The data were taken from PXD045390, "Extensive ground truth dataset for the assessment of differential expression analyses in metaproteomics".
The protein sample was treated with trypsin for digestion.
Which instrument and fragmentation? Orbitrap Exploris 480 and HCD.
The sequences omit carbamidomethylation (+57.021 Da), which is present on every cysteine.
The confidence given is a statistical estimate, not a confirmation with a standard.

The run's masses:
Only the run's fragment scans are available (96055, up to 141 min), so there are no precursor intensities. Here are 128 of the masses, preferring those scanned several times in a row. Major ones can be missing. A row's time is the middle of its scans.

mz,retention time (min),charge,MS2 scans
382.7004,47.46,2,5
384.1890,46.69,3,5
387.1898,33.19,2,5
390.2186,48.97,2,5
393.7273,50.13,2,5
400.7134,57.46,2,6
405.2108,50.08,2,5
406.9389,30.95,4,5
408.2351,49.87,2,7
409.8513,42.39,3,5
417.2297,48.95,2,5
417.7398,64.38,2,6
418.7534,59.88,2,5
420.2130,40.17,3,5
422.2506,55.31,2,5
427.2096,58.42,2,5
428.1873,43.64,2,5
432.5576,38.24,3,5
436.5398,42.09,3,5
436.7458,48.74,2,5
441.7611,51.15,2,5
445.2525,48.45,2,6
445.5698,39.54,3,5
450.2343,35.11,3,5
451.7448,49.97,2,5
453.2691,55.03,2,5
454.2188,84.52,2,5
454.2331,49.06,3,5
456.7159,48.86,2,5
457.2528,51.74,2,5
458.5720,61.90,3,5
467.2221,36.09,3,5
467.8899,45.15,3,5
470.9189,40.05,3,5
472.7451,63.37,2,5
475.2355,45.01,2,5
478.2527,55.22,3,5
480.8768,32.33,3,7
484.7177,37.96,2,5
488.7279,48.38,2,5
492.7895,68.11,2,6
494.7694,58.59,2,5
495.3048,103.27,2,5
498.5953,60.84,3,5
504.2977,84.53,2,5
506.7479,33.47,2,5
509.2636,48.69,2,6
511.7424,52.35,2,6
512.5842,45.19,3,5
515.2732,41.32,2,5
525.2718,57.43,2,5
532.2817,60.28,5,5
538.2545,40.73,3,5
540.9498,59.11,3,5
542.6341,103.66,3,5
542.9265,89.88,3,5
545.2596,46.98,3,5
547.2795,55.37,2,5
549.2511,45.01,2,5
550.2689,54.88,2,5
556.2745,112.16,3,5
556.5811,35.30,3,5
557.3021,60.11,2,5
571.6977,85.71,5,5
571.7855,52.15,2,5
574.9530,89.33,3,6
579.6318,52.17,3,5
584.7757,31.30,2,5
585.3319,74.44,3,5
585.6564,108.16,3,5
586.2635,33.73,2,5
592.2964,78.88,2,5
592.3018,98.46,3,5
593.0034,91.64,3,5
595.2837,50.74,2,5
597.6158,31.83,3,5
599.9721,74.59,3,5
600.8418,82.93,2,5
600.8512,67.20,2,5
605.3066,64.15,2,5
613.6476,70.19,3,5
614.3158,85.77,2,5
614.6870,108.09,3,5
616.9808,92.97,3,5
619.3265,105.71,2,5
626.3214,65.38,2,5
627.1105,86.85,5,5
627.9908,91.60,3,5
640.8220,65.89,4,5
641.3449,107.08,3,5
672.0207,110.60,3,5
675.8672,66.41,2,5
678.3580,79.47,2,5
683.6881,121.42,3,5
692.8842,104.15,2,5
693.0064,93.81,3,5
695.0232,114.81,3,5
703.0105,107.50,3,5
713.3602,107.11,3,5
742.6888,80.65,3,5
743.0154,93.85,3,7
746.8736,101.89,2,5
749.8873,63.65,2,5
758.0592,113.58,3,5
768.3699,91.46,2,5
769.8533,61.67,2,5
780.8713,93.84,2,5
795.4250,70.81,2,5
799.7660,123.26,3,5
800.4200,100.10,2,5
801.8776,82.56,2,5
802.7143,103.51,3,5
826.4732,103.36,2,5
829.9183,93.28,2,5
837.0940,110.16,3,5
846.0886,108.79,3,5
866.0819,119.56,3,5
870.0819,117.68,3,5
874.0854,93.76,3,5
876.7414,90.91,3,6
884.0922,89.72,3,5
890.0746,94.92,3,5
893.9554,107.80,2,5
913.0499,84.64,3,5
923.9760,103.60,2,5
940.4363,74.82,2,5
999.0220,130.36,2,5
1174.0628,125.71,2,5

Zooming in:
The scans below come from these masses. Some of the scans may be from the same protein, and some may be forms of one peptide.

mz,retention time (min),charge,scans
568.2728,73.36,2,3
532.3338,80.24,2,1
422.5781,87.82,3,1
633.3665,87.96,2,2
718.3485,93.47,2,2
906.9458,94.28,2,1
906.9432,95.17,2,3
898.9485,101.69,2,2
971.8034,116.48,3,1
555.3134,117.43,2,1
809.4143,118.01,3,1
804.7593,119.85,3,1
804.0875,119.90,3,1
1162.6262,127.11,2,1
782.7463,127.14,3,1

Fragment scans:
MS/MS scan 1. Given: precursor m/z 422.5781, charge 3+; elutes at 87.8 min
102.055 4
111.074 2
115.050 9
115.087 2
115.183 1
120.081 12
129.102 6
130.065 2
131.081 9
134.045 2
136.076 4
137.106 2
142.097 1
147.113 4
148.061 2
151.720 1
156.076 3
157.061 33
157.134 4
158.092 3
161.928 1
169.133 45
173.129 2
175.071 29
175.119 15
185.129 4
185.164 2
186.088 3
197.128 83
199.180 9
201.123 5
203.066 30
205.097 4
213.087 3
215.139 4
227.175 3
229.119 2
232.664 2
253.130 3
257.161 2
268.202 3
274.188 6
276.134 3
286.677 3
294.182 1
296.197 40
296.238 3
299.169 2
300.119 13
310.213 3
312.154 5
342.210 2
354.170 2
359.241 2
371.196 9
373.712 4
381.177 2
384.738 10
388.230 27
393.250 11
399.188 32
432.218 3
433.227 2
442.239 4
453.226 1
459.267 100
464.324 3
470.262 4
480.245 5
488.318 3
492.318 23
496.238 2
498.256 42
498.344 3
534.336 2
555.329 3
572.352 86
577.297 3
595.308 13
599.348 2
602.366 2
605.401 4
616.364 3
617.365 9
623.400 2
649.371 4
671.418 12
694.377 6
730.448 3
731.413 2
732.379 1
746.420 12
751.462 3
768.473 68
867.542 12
Putative peptide: SDPVVPVIANVR
Confidence in the match: high
From: Malonyl CoA-acyl carrier protein transacylase (fabD, Q1MJ08, Rhizobium johnstonii)
Interpreted peaks: 459.267 is y4, 572.352 is y5, 197.128 is int(PV), 768.473 is y7, 169.133 is int(PV-28), 498.256 is b5, 296.197 is int(PVV), 399.188 is b4, 203.066 is b2, 175.071 is a2, 388.230 is y3, 492.318 is int(PVVPV), 175.119 is y1, 595.308 is b6, 300.119 is b3, 671.418 is y6, 867.542 is y8, 393.250 is int(PVVP), 384.738 is y7^2, 694.377 is b7, 274.188 is y2, 480.245 is b5-18, 312.154 is int(DPV), 442.239 is y4-17, 157.134 is int(IA-28), 605.401 is int(PVVPVI), 470.262 is a5, 185.129 is int(IA), 310.213 is int(PVI), 577.297 is b6-18, 186.088 is int(AN), 158.092 is y1-17, 213.087 is int(DP), 286.677 is y5^2, 555.329 is y5-17, 257.161 is y2-17, 381.177 is b4-18, 299.169 is int(IAN)

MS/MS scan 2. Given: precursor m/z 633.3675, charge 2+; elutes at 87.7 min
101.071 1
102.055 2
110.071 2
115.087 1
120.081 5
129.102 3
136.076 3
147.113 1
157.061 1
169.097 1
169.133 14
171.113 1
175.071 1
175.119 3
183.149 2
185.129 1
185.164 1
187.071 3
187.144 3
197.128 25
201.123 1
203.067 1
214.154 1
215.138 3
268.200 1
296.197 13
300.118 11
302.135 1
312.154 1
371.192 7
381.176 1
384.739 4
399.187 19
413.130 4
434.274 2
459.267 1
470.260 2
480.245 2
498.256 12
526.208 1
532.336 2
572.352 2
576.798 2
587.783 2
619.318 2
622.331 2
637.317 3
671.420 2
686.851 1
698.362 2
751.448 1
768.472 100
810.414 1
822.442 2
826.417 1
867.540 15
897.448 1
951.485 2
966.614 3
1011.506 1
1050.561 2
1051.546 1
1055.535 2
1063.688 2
The same neutral mass as scan 1, in a different charge state and at about the same time. The peaks in common include that scan's b5, y1, y4, y5, y6, y7, y7^2 and y8.
Putative peptide: SDPVVPVIANVR
Confidence in the match: high
From: Malonyl CoA-acyl carrier protein transacylase (fabD, Q1MJ08, Rhizobium johnstonii)
Interpreted peaks: 768.472 is y7, 197.128 is int(PV), 399.187 is b4, 867.540 is y8, 169.133 is int(PV-28), 296.197 is int(PVV), 498.256 is b5, 300.118 is b3, 371.192 is a4, 384.739 is y7^2, 966.614 is y9, 175.119 is y1, 572.352 is y5, 470.260 is a5, 434.274 is y8^2, 480.245 is b5-18, 532.336 is y10^2, 671.420 is y6, 203.067 is b2, 459.267 is y4, 751.448 is y7-17, 312.154 is int(DPV), 381.176 is b4-18, 175.071 is a2, 185.129 is int(IA)

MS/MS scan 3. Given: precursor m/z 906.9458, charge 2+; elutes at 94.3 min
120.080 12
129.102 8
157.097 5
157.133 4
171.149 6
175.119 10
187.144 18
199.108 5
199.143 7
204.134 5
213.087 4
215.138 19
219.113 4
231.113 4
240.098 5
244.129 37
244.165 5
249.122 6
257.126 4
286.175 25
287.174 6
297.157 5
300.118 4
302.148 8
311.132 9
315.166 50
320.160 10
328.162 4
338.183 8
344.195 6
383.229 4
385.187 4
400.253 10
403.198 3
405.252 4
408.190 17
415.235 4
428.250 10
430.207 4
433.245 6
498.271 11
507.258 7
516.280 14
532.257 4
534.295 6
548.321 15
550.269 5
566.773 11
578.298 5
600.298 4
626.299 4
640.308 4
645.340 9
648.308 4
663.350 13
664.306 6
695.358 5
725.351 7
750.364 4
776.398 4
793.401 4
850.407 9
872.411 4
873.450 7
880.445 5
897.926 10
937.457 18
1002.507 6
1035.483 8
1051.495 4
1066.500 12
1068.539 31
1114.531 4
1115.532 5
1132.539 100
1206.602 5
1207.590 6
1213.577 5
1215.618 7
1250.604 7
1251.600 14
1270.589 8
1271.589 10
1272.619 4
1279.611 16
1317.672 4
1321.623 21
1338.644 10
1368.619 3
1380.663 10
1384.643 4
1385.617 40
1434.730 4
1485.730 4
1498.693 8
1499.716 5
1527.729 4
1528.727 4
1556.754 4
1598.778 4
Putative peptide: TIAFTFPGQGSQAVGM[+15.9949]GK
Confidence in the match: high
From: Malonyl CoA-acyl carrier protein transacylase (fabD, Q1MJ08, Rhizobium johnstonii)
Interpreted peaks: 1132.539 is y12, 1068.539 is y12-64, 286.175 is b3, 215.138 is b2, 187.144 is a2, 408.190 is y4, 1279.611 is y13, 516.280 is b5-18, 663.350 is b6-18, 120.080 is Imm-F, 566.773 is y12^2, 1380.663 is y14, 320.160 is int(AFT), 850.407 is y9, 302.148 is int(FPG), 1035.483 is y11, 129.102 is y1-18, 1215.618 is y13-64, 507.258 is y5, 287.174 is y3-64, 344.195 is y4-64, 534.295 is b5, 1002.507 is b10-18, 433.245 is b4, 578.298 is y6, 204.134 is y2, 640.308 is y13^2, 405.252 is a4, 1528.727 is y15+i, 1527.729 is y15, 430.207 is int(FPGQ), 415.235 is b4-18, 1598.778 is y16, 1114.531 is y12-18, 403.198 is int(TFPG)

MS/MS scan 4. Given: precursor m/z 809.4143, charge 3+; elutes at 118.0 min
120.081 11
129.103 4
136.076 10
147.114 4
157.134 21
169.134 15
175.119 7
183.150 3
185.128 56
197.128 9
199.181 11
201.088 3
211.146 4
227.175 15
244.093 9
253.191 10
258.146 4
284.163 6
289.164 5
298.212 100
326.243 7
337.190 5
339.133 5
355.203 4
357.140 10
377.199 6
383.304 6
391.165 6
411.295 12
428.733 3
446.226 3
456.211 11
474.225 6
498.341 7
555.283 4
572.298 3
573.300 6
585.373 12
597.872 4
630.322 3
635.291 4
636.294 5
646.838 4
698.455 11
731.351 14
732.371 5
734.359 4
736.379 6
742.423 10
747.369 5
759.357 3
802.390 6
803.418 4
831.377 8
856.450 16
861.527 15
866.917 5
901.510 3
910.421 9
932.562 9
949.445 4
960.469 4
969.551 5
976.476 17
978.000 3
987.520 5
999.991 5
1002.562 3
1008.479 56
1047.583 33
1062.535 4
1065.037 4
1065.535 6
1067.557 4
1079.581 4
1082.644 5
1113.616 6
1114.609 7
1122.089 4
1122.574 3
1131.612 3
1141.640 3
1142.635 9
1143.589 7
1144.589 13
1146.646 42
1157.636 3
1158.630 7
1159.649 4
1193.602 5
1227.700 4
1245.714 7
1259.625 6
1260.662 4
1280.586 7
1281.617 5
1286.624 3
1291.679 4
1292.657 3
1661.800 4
Putative peptide: AILLPVSAPFHSMLM[+15.9949]APAADAMR
Confidence in the match: low
Alternatives: AILLPVSAPFHSM[+15.9949]LMAPAADAMR [low]
From: Malonyl CoA-acyl carrier protein transacylase (fabD, Q1MJ08, Rhizobium johnstonii)
Interpreted peaks (first sequence): 298.212 is b3, 185.128 is b2, 1008.479 is y19^2, 1146.646 is b11, 157.134 is a2, 976.476 is y19-64^2, 227.175 is int(IL), 169.134 is int(PV-28), 731.351 is y7, 411.295 is b4, 120.081 is Imm-F, 199.181 is int(IL-28), 910.421 is y17^2, 197.128 is int(PV), 831.377 is y15^2, 175.119 is y1, 1280.586 is y12, 802.390 is y8, 1065.535 is y20^2+i, 383.304 is a4, 377.199 is y3, 866.917 is y16^2, 803.418 is precursor-18^3, 1065.037 is y20^2, 258.146 is int(VSA), 211.146 is int(LP), 183.150 is int(LP-28)

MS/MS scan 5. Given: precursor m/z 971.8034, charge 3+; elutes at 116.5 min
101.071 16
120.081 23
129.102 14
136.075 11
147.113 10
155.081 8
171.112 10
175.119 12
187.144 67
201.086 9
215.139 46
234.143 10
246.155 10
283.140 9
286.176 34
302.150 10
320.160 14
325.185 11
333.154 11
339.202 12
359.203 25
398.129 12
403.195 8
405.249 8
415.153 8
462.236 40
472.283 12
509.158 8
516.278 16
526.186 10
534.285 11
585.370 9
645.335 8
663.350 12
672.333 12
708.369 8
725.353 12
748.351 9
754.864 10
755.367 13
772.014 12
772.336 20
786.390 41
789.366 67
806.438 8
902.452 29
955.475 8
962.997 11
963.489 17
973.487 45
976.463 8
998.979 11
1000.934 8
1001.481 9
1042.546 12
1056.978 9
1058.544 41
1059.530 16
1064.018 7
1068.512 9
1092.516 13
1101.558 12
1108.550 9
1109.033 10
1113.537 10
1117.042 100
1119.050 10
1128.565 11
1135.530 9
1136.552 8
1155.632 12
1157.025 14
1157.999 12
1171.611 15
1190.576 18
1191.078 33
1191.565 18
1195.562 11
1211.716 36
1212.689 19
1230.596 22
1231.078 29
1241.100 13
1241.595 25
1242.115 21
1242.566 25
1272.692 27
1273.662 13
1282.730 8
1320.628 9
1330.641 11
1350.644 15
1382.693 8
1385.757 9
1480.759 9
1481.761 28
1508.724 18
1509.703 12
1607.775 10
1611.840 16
Compared with scan 3, this peptide measures about 1100.51 Da heavier. The peaks in common include scan 3's b2, b3 and b5. Moved by the same mass, divided by the ion's charge: scan 3's y4 to 1508.724 (y14 here), y5 to 1607.775 (y15 here), y12^2 to 1117.042 (y22^2 here), y13^2 to 1190.576 (y23^2 here).
Putative peptide: TIAFTFPGQGSQAVGMGKDLAENFAEAR
Confidence in the match: fairly high
From: Malonyl CoA-acyl carrier protein transacylase (fabD, Q1MJ08, Rhizobium johnstonii)
Interpreted peaks: 1117.042 is y22^2, 187.144 is a2, 215.139 is b2, 286.176 is b3, 1191.078 is y23^2+i, 1241.595 is y24^2+i, 120.081 is Imm-F, 1508.724 is y14, 1190.576 is y23^2, 963.489 is b9, 516.278 is b5-18, 101.071 is Imm-Q, 320.160 is int(AFT), 1241.100 is y24^2, 755.367 is y14^2+i, 175.119 is y1, 663.350 is b6-18, 534.285 is b5, 754.864 is y14^2, 1607.775 is y15, 246.155 is y2, 302.150 is int(FPG), 1135.530 is y10, 283.140 is int(PGQ), 1068.512 is y21^2, 403.195 is int(TFPG)
Probably co-isolated: FGQPEITLGVIPGMGGSQR [z=2] - 333.154 is b3, 672.333 is b6, 789.366 is y8, 902.452 is y9, 1058.544 is y11, 1385.757 is y14

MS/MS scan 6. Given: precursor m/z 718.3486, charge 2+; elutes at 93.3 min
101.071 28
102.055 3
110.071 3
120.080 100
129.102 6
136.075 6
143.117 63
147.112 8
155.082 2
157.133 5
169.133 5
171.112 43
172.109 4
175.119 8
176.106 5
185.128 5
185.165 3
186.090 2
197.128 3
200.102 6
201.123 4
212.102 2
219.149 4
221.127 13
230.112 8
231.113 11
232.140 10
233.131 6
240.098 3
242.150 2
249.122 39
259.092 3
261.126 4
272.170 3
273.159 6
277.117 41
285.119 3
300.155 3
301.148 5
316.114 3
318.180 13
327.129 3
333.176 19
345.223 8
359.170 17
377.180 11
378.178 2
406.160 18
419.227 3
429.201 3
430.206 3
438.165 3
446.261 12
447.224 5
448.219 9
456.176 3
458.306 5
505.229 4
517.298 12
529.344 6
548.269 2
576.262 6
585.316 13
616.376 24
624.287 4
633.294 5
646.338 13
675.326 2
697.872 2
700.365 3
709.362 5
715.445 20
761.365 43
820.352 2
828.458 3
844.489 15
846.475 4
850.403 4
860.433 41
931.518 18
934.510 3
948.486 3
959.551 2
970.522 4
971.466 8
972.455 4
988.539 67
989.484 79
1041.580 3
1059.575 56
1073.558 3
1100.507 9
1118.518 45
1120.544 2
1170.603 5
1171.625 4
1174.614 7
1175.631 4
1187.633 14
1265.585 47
Putative peptide: AVFEEVDEALGEK
Confidence in the match: high
From: Malonyl CoA-acyl carrier protein transacylase (fabD, Q1MJ08, Rhizobium johnstonii)
Interpreted peaks: 120.080 is Imm-F, 989.484 is y9, 143.117 is a2, 1265.585 is y11, 1118.518 is y10, 761.365 is y7, 171.112 is b2, 860.433 is y8, 277.117 is int(FE), 249.122 is int(FE-28), 333.176 is y3, 406.160 is int(FEE), 318.180 is b3, 646.338 is y6, 446.261 is y4, 517.298 is y5, 1100.507 is y10-18, 971.466 is y9-18, 147.112 is y1, 129.102 is y1-18, 576.262 is b5, 157.133 is int(AL-28), 633.294 is y11^2, 185.128 is int(AL), 447.224 is b4, 505.229 is int(VFEE), 972.455 is y9-17, 624.287 is y11-18^2, 102.055 is Imm-E, 419.227 is a4, 259.092 is int(EE), 316.114 is int(DEA), 300.155 is int(LGE), 675.326 is b6, 242.150 is int(ALG), 548.269 is a5

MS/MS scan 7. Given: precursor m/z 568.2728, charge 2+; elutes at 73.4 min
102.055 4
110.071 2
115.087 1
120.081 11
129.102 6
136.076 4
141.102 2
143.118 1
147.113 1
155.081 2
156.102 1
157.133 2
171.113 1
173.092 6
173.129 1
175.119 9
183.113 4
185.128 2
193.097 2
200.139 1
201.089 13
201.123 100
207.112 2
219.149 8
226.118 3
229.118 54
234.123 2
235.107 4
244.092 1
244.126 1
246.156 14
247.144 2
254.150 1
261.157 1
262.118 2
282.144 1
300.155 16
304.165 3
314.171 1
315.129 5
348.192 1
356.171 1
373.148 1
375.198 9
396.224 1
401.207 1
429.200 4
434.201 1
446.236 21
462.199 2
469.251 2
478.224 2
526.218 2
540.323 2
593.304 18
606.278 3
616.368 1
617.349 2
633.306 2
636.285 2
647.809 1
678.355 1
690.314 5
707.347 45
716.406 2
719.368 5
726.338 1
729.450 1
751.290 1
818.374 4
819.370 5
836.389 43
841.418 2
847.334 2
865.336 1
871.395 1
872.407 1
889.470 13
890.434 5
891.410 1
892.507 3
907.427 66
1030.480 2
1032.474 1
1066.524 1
Putative peptide: DLAENFAEAR
Confidence in the match: high
From: Malonyl CoA-acyl carrier protein transacylase (fabD, Q1MJ08, Rhizobium johnstonii)
Interpreted peaks: 201.123 is a2, 907.427 is y8, 229.118 is b2, 707.347 is y6, 836.389 is y7, 446.236 is y4, 593.304 is y5, 300.155 is b3, 246.156 is y2, 201.089 is int(AE), 120.081 is Imm-F, 175.119 is y1, 375.198 is y3, 173.092 is int(AE-28), 315.129 is int(AEN), 690.314 is b6, 819.370 is y7-17, 818.374 is y7-18, 429.200 is b4, 102.055 is Imm-E, 157.133 is int(LA-28), 462.199 is int(AENF), 526.218 is b5-17, 185.128 is int(LA), 262.118 is int(NF), 234.123 is int(NF-28), 244.092 is int(EN), 282.144 is b3-18, 314.171 is int(LAE)

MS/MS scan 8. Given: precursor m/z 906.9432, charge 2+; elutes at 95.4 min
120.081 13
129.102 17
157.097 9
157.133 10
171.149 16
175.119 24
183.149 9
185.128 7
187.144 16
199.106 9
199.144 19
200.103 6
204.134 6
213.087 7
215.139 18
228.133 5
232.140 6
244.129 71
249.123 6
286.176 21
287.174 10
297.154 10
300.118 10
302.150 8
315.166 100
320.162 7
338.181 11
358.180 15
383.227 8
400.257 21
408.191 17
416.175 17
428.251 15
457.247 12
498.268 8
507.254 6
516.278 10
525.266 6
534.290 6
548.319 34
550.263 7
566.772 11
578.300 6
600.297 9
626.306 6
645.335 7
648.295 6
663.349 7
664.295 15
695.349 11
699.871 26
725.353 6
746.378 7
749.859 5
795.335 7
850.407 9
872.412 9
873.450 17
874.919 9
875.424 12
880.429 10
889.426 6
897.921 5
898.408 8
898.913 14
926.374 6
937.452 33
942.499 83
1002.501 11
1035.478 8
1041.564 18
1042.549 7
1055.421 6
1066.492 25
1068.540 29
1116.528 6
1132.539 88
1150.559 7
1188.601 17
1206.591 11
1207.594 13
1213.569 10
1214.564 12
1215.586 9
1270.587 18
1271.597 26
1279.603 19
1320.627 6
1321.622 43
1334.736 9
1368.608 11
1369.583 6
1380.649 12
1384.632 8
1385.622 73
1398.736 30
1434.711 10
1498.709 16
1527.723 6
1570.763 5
Same precursor as scan 3. The peaks in common include scan 3's y6, y9, y11, y12, y12^2, y13, y14 and y15.
Putative peptide: TIAFTFPGQGSQAVGM[+15.9949]GK
Confidence in the match: fairly high
From: Malonyl CoA-acyl carrier protein transacylase (fabD, Q1MJ08, Rhizobium johnstonii)
Interpreted peaks: 1132.539 is y12, 1068.540 is y12-64, 286.176 is b3, 1279.603 is y13, 215.139 is b2, 129.102 is y1-18, 408.191 is y4, 187.144 is a2, 120.081 is Imm-F, 1380.649 is y14, 566.772 is y12^2, 1002.501 is b10-18, 516.278 is b5-18, 850.407 is y9, 1035.478 is y11, 663.349 is b6-18, 1527.723 is y15, 534.290 is b5, 204.134 is y2, 507.254 is y5, 578.300 is y6
Probably co-isolated: SGVAINGFEGGQM[+15.9949]PIYR [z=2] - 175.119 is y1, 244.129 is b3, 315.166 is b4, 338.181 is y2, 428.251 is b5, 548.319 is y4, 695.349 is y5, 746.378 is b8, 875.424 is b9, 880.429 is y7, 937.452 is y8, 1066.492 is y9, 1213.569 is y10, 1270.587 is y11, 1384.632 is y12

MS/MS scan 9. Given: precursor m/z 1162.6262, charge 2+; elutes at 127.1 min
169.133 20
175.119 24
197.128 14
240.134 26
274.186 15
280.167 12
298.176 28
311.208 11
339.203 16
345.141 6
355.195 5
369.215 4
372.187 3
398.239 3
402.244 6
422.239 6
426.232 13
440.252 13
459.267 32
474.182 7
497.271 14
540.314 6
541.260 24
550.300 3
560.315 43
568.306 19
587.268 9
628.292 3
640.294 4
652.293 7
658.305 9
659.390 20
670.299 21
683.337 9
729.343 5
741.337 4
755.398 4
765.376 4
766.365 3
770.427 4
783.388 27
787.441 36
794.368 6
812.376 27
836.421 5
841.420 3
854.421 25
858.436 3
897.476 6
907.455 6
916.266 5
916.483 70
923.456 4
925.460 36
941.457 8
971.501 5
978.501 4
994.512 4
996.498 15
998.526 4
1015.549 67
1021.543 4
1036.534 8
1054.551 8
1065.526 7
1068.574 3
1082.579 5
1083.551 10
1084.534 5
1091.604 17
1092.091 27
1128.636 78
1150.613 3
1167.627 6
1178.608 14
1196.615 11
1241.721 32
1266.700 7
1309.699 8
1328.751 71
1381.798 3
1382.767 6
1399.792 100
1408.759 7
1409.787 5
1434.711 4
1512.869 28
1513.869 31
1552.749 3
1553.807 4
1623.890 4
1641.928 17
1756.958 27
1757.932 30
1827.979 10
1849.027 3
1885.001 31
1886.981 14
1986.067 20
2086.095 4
Putative peptide: AAPVTGADEIASLLVEQVTGQVR
Confidence in the match: high
From: Malonyl CoA-acyl carrier protein transacylase (fabD, Q1MJ08, Rhizobium johnstonii)
Interpreted peaks: 1399.792 is y13, 1128.636 is y10, 1328.751 is y12, 916.483 is y8, 1015.549 is y9, 560.315 is y5, 787.441 is y7, 925.460 is b10, 1241.721 is y11, 459.267 is y4, 1885.001 is y18, 1513.869 is y14+i, 1512.869 is y14, 298.176 is int(PVT), 812.376 is b9, 1756.958 is y16, 240.134 is b3, 541.260 is int(PVTGAD), 175.119 is y1, 659.390 is y6, 1986.067 is y19, 169.133 is int(PV-28), 568.306 is b7, 1641.928 is y15, 339.203 is b4, 996.498 is b11, 274.186 is y2, 197.128 is int(PV), 497.271 is b6, 1178.608 is b13-18, 440.252 is b5, 426.232 is int(PVTGA), 280.167 is int(PVT-18), 311.208 is a4, 1196.615 is b13, 1827.979 is y17, 683.337 is b8, 1309.699 is b14, 1408.759 is b15, 1065.526 is b12-18, 422.239 is b5-18, 907.455 is b10-18, 540.314 is a7, 345.141 is int(TGAD), 402.244 is y3, 794.368 is b9-18, 1382.767 is y13-17, 1082.579 is y21-18^2, 355.195 is int(PVTG), 369.215 is int(APVT), 998.526 is y9-17, 1623.890 is y15-18, 978.501 is b11-18, 550.300 is b7-18

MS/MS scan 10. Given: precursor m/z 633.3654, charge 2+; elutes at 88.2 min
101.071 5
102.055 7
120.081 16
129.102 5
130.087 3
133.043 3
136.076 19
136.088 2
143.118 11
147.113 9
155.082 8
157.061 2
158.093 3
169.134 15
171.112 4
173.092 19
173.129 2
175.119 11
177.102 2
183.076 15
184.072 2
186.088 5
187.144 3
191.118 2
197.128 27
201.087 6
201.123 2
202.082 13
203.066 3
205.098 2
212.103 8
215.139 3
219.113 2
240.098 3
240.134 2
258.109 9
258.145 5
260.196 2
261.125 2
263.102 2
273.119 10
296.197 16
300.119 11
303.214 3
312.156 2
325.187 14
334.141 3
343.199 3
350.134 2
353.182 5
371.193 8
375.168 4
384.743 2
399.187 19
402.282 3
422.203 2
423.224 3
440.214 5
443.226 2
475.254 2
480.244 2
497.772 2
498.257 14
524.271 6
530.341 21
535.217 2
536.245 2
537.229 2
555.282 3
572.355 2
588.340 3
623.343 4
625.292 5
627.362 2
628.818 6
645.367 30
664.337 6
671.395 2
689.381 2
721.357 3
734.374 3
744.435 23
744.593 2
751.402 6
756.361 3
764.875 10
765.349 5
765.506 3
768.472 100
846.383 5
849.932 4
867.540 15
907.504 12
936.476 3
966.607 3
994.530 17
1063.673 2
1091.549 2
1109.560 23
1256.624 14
The same neutral mass as scan 1, in a different charge state and at about the same time. Shared peaks include scan 1's b3, b4, b5, y1, y5, y7, y7^2 and y8.
Putative peptide: SDPVVPVIANVR
Confidence in the match: high
From: Malonyl CoA-acyl carrier protein transacylase (fabD, Q1MJ08, Rhizobium johnstonii)
Interpreted peaks: 768.472 is y7, 399.187 is b4, 296.197 is int(PVV), 867.540 is y8, 498.257 is b5, 300.119 is b3, 175.119 is y1, 158.093 is y1-17, 203.066 is b2, 966.607 is y9, 384.743 is y7^2, 572.355 is y5, 312.156 is int(DPV), 480.244 is b5-18
Probably co-isolated: EAGLSNAFDSYVDGAVKR [z=3] - 201.087 is b2, 258.109 is b3, 303.214 is y2, 371.193 is b4, 402.282 is y3, 530.341 is y5, 645.367 is y6, 744.435 is y7, 907.504 is y8, 994.530 is y9, 1109.560 is y10, 1256.624 is y11

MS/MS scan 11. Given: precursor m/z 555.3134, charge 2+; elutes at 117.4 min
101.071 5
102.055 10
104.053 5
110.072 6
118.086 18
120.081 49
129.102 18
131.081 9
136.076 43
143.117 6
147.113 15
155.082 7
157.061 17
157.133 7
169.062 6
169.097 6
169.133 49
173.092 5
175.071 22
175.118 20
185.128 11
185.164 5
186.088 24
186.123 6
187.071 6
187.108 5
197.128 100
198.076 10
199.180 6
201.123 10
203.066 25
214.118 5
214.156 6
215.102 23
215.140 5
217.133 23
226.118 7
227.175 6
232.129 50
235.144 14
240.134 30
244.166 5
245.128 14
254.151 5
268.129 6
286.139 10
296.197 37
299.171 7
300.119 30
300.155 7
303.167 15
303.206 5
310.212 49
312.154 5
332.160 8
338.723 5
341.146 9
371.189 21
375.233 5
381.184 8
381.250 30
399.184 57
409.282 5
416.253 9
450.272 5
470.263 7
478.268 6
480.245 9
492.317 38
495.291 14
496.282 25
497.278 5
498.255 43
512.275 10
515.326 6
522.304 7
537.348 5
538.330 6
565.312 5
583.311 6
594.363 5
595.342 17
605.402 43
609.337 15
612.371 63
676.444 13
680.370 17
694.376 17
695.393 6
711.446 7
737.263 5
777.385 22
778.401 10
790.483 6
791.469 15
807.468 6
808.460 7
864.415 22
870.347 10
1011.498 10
Relative to scan 1, this peptide measures about 156.10 Da lighter. The peaks in common include that scan's b2, b3, b4, b5 and b7. Moved by the same mass: scan 1's y2 to 118.086 (y1 here), y3 to 232.129 (y2 here), y4 to 303.167 (y3 here), y5 to 416.253 (y4 here), y7 to 612.371 (y6 here).
Putative peptide: SDPVVPVIANV
Confidence in the match: high
From: Malonyl CoA-acyl carrier protein transacylase (fabD, Q1MJ08, Rhizobium johnstonii)
Interpreted peaks: 612.371 is y6, 399.184 is b4, 232.129 is y2, 310.212 is int(PVI), 498.255 is b5, 605.402 is int(PVVPVI), 492.317 is int(PVVPV), 296.197 is int(PVV), 300.119 is b3, 381.250 is int(PVIA), 203.066 is b2, 215.102 is y2-17, 175.071 is a2, 118.086 is y1, 694.376 is b7, 595.342 is y6-17, 303.167 is y3, 495.291 is int(PVIAN), 286.139 is y3-17, 416.253 is y4, 480.245 is b5-18, 711.446 is y7, 299.171 is int(IAN), 470.263 is a5, 807.468 is b8, 312.154 is int(DPV), 409.282 is int(VPVI), 214.118 is y2-18

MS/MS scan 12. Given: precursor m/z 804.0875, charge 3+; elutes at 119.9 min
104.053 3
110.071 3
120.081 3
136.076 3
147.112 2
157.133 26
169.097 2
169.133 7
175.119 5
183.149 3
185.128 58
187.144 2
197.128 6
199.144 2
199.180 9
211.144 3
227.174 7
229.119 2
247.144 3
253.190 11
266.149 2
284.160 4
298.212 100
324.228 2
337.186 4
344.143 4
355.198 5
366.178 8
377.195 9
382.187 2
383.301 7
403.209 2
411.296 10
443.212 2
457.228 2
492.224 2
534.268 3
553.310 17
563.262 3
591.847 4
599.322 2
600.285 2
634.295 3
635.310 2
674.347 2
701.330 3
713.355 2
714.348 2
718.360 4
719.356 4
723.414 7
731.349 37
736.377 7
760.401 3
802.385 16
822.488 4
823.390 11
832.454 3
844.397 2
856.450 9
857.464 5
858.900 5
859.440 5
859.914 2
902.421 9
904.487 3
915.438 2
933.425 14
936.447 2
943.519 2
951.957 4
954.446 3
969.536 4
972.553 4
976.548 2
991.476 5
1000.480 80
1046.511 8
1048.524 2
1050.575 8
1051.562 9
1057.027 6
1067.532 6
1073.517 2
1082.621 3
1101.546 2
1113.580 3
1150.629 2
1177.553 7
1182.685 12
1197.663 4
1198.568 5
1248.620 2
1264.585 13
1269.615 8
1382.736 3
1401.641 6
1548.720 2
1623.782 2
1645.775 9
Putative peptide: AILLPVSAPFHSMLMAPAADAMR
Confidence in the match: high
From: Malonyl CoA-acyl carrier protein transacylase (fabD, Q1MJ08, Rhizobium johnstonii)
Interpreted peaks: 298.212 is b3, 1000.480 is y19^2, 185.128 is b2, 731.349 is y7, 157.133 is a2, 802.385 is y8, 933.425 is y9, 1264.585 is y12, 823.390 is y15^2, 411.296 is b4, 1645.775 is y15, 377.195 is y3, 902.421 is y17^2, 1046.511 is y10, 366.178 is y7^2, 169.133 is int(PV-28), 383.301 is a4, 1177.553 is y11, 197.128 is int(PV), 1401.641 is y13, 1057.027 is y20^2, 991.476 is y19-18^2, 175.119 is y1, 858.900 is y16^2, 355.198 is int(PVSA), 284.160 is int(PVS), 951.957 is y18^2, 104.053 is Imm-M, 110.071 is Imm-H, 634.295 is y6, 120.081 is Imm-F, 701.330 is y13^2, 211.144 is int(LP), 183.149 is int(LP-28), 563.262 is y5, 169.097 is int(AP), 599.322 is int(PVSAPF), 1548.720 is y14, 324.228 is int(LLP), 492.224 is y4, 382.187 is int(PFH), 266.149 is int(PVS-18)
Probably co-isolated: LLGQFDLVGLPPSPR [z=2] - 227.174 is b2, 553.310 is y5, 674.347 is b6, 723.414 is y7, 822.488 is y8, 943.519 is b9, 1197.663 is y11, 1382.736 is y13

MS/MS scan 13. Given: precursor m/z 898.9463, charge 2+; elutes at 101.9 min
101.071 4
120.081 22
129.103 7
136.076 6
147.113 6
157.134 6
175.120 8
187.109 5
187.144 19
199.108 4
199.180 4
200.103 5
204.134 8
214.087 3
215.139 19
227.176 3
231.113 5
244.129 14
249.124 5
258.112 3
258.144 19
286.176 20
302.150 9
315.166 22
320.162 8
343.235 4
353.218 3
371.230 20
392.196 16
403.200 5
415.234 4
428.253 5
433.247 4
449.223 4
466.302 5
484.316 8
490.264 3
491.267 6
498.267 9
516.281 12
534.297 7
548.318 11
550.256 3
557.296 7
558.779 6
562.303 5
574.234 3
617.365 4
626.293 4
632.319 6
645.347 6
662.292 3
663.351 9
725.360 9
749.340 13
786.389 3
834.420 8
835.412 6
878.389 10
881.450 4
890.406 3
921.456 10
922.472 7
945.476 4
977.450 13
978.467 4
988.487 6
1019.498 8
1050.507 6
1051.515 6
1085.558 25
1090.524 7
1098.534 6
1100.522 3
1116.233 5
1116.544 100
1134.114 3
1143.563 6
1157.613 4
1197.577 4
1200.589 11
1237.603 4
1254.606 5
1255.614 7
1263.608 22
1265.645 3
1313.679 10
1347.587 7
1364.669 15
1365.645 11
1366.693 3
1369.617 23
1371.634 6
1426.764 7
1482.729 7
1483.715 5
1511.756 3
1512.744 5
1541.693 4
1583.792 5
Against scan 8, this peptide measures about 15.99 Da lighter. Recurring here: scan 8's b2, b3, b5 and y2. Moved by the same mass: that scan's y4 to 392.196, y5 to 491.267, y6 to 562.303, y9 to 834.420, y11 to 1019.498.
Putative peptide: TIAFTFPGQGSQAVGMGK
Confidence in the match: fairly high
From: Malonyl CoA-acyl carrier protein transacylase (fabD, Q1MJ08, Rhizobium johnstonii)
Interpreted peaks: 1116.544 is y12, 120.081 is Imm-F, 1263.608 is y13, 286.176 is b3, 187.144 is a2, 215.139 is b2, 392.196 is y4, 1364.669 is y14, 516.281 is b5-18, 302.150 is int(FPG), 663.351 is b6-18, 1019.498 is y11, 204.134 is y2, 320.162 is int(AFT), 834.420 is y9, 129.103 is y1-18, 1090.524 is b11-17, 534.297 is b5, 147.113 is y1, 558.779 is y12^2, 1098.534 is y12-18, 491.267 is y5, 632.319 is y13^2, 403.200 is int(TFPG), 562.303 is y6, 200.103 is int(QA), 249.124 is int(FT), 231.113 is int(FT-18), 187.109 is y2-17, 415.234 is b4-18, 945.476 is b9-18, 433.247 is b4, 101.071 is Imm-Q, 1511.756 is y15, 550.256 is y12-17^2
Probably co-isolated: SVAIILDPANADGSVGAVK [z=2] - 258.144 is b3, 371.230 is b4, 484.316 is b5, 617.365 is y7, 1085.558 is y12, 1200.589 is y13, 1313.679 is y14, 1426.764 is y15

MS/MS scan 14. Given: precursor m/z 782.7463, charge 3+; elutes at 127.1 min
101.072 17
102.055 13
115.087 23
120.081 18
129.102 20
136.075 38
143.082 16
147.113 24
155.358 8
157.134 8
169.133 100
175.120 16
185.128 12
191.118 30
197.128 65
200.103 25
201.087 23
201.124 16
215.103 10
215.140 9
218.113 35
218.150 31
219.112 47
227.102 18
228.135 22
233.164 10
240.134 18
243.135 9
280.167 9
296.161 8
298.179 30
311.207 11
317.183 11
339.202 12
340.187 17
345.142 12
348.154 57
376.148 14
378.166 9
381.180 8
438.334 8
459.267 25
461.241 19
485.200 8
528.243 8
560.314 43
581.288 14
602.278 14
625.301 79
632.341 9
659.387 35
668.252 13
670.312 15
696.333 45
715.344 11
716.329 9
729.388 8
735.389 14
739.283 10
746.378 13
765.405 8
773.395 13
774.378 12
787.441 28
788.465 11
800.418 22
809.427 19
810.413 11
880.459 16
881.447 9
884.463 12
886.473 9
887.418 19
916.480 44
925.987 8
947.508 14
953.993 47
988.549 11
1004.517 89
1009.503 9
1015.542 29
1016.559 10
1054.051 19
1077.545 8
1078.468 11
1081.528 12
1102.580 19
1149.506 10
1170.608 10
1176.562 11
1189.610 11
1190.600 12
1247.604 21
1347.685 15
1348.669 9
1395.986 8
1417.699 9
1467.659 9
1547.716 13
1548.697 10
Against scan 9, the neutral mass is about 21.98 Da heavier. Shared peaks include scan 9's b3, b4, y1, y4, y5, y6, y7 and y8.
Putative peptide: AAPVTGADEIASLLVEQVTGQVR, carrying a sodium ion in place of a proton (+21.982 Da) at an undetermined site
Confidence in the match: fairly high
From: Malonyl CoA-acyl carrier protein transacylase (fabD, Q1MJ08, Rhizobium johnstonii)
Interpreted peaks: 1004.517 is y19^2, 953.993 is y18^2, 916.480 is y8, 560.314 is y5, 659.387 is y6, 787.441 is y7, 459.267 is y4, 115.087 is a2, 1054.051 is y20^2, 1102.580 is y21^2, 240.134 is b3, 101.072 is Imm-Q, 143.082 is b2, 175.120 is y1, 735.389 is y21^3, 102.055 is Imm-E, 339.202 is b4, 311.207 is a4, 881.447 is y16-17^2

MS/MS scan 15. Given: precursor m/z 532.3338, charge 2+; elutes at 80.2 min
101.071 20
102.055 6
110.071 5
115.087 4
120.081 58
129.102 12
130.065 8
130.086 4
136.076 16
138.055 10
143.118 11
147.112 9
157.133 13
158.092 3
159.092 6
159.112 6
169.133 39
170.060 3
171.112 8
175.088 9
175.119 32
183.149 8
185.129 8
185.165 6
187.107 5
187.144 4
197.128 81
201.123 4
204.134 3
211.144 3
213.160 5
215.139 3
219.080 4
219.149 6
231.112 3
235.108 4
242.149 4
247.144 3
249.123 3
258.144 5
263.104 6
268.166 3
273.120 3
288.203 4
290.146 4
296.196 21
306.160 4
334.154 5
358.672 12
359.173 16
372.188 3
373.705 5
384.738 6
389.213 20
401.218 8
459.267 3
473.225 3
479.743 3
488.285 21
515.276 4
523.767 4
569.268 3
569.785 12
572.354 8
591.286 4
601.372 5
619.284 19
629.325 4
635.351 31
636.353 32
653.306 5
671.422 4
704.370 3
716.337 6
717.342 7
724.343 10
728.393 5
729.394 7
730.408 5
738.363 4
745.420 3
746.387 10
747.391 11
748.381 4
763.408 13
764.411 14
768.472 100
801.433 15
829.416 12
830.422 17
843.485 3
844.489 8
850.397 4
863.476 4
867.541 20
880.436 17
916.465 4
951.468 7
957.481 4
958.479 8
Relative to scan 1, this peptide measures about 202.06 Da lighter. Recurring here: that scan's y1, y4, y5, y6, y7, y7^2 and y8. Shifted by that mass: scan 1's b4 to 197.128 (b2 here), b5 to 296.196 (b3 here).
Putative peptide: PVVPVIANVR
Confidence in the match: high
From: Malonyl CoA-acyl carrier protein transacylase (fabD, Q1MJ08, Rhizobium johnstonii)
Interpreted peaks: 768.472 is y7, 197.128 is b2, 169.133 is a2, 175.119 is y1, 296.196 is b3, 867.541 is y8, 572.354 is y5, 384.738 is y7^2, 671.422 is y6, 158.092 is y1-17, 459.267 is y4

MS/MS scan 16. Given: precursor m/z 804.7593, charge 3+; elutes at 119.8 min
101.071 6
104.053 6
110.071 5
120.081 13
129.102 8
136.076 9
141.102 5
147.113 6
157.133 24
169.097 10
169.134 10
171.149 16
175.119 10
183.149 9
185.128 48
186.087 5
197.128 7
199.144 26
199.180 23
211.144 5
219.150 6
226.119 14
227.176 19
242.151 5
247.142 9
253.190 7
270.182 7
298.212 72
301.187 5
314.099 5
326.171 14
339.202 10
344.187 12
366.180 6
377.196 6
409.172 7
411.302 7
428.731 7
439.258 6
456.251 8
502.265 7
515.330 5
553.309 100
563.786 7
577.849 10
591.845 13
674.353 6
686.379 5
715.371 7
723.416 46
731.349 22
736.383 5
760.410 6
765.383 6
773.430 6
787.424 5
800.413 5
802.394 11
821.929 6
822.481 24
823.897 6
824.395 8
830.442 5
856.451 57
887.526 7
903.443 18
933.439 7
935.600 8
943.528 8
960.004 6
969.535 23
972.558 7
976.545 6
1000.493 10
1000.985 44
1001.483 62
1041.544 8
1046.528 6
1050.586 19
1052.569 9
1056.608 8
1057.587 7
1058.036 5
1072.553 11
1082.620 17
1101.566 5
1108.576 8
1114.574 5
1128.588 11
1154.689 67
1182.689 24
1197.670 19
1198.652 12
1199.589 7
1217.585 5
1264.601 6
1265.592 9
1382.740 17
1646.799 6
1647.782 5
Putative peptide: AILLPVSAPFHSMLMAPAADAMR with an M+2 precursor
Confidence in the match: high
From: Malonyl CoA-acyl carrier protein transacylase (fabD, Q1MJ08, Rhizobium johnstonii)
Interpreted peaks: 298.212 is b3, 185.128 is b2, 157.133 is a2, 731.349 is y7, 120.081 is Imm-F, 802.394 is y8, 1000.493 is y19^2, 175.119 is y1, 411.302 is b4, 933.439 is y9, 1264.601 is y12, 960.004 is b19^2, 104.053 is Imm-M, 366.180 is y7^2, 1046.528 is y10, 377.196 is y3, 110.071 is Imm-H

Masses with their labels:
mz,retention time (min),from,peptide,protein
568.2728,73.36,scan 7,DLAENFAEAR,fabD
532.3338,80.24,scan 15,PVVPVIANVR,fabD
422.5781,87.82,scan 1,SDPVVPVIANVR,fabD
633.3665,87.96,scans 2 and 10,SDPVVPVIANVR,fabD
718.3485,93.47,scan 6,AVFEEVDEALGEK,fabD
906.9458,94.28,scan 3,TIAFTFPGQGSQAVGM[+15.9949]GK,fabD
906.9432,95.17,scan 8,TIAFTFPGQGSQAVGM[+15.9949]GK,fabD
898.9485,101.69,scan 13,TIAFTFPGQGSQAVGMGK,fabD
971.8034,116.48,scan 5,TIAFTFPGQGSQAVGMGKDLAENFAEAR,fabD
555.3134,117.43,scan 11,SDPVVPVIANV,fabD
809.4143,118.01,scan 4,AILLPVSAPFHSMLM[+15.9949]APAADAMR (site uncertain),fabD
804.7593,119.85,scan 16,AILLPVSAPFHSMLMAPAADAMR with an M+2 precursor,fabD
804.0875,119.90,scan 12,AILLPVSAPFHSMLMAPAADAMR,fabD
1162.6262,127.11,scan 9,AAPVTGADEIASLLVEQVTGQVR,fabD
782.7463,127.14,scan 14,"AAPVTGADEIASLLVEQVTGQVR plus a sodium ion in place of a proton (+21.982 Da), site not determined",fabD

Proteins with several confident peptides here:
- Scans 1, 2, 3, 4, 5, 6, 7, 8, 9, 10, 11, 12, 13, 14, 15 and 16: 9 peptides of Malonyl CoA-acyl carrier protein transacylase (fabD, Q1MJ08, Rhizobium johnstonii). These scans cover residues 2-42, 193-215 and 224-258 of its 314 residues.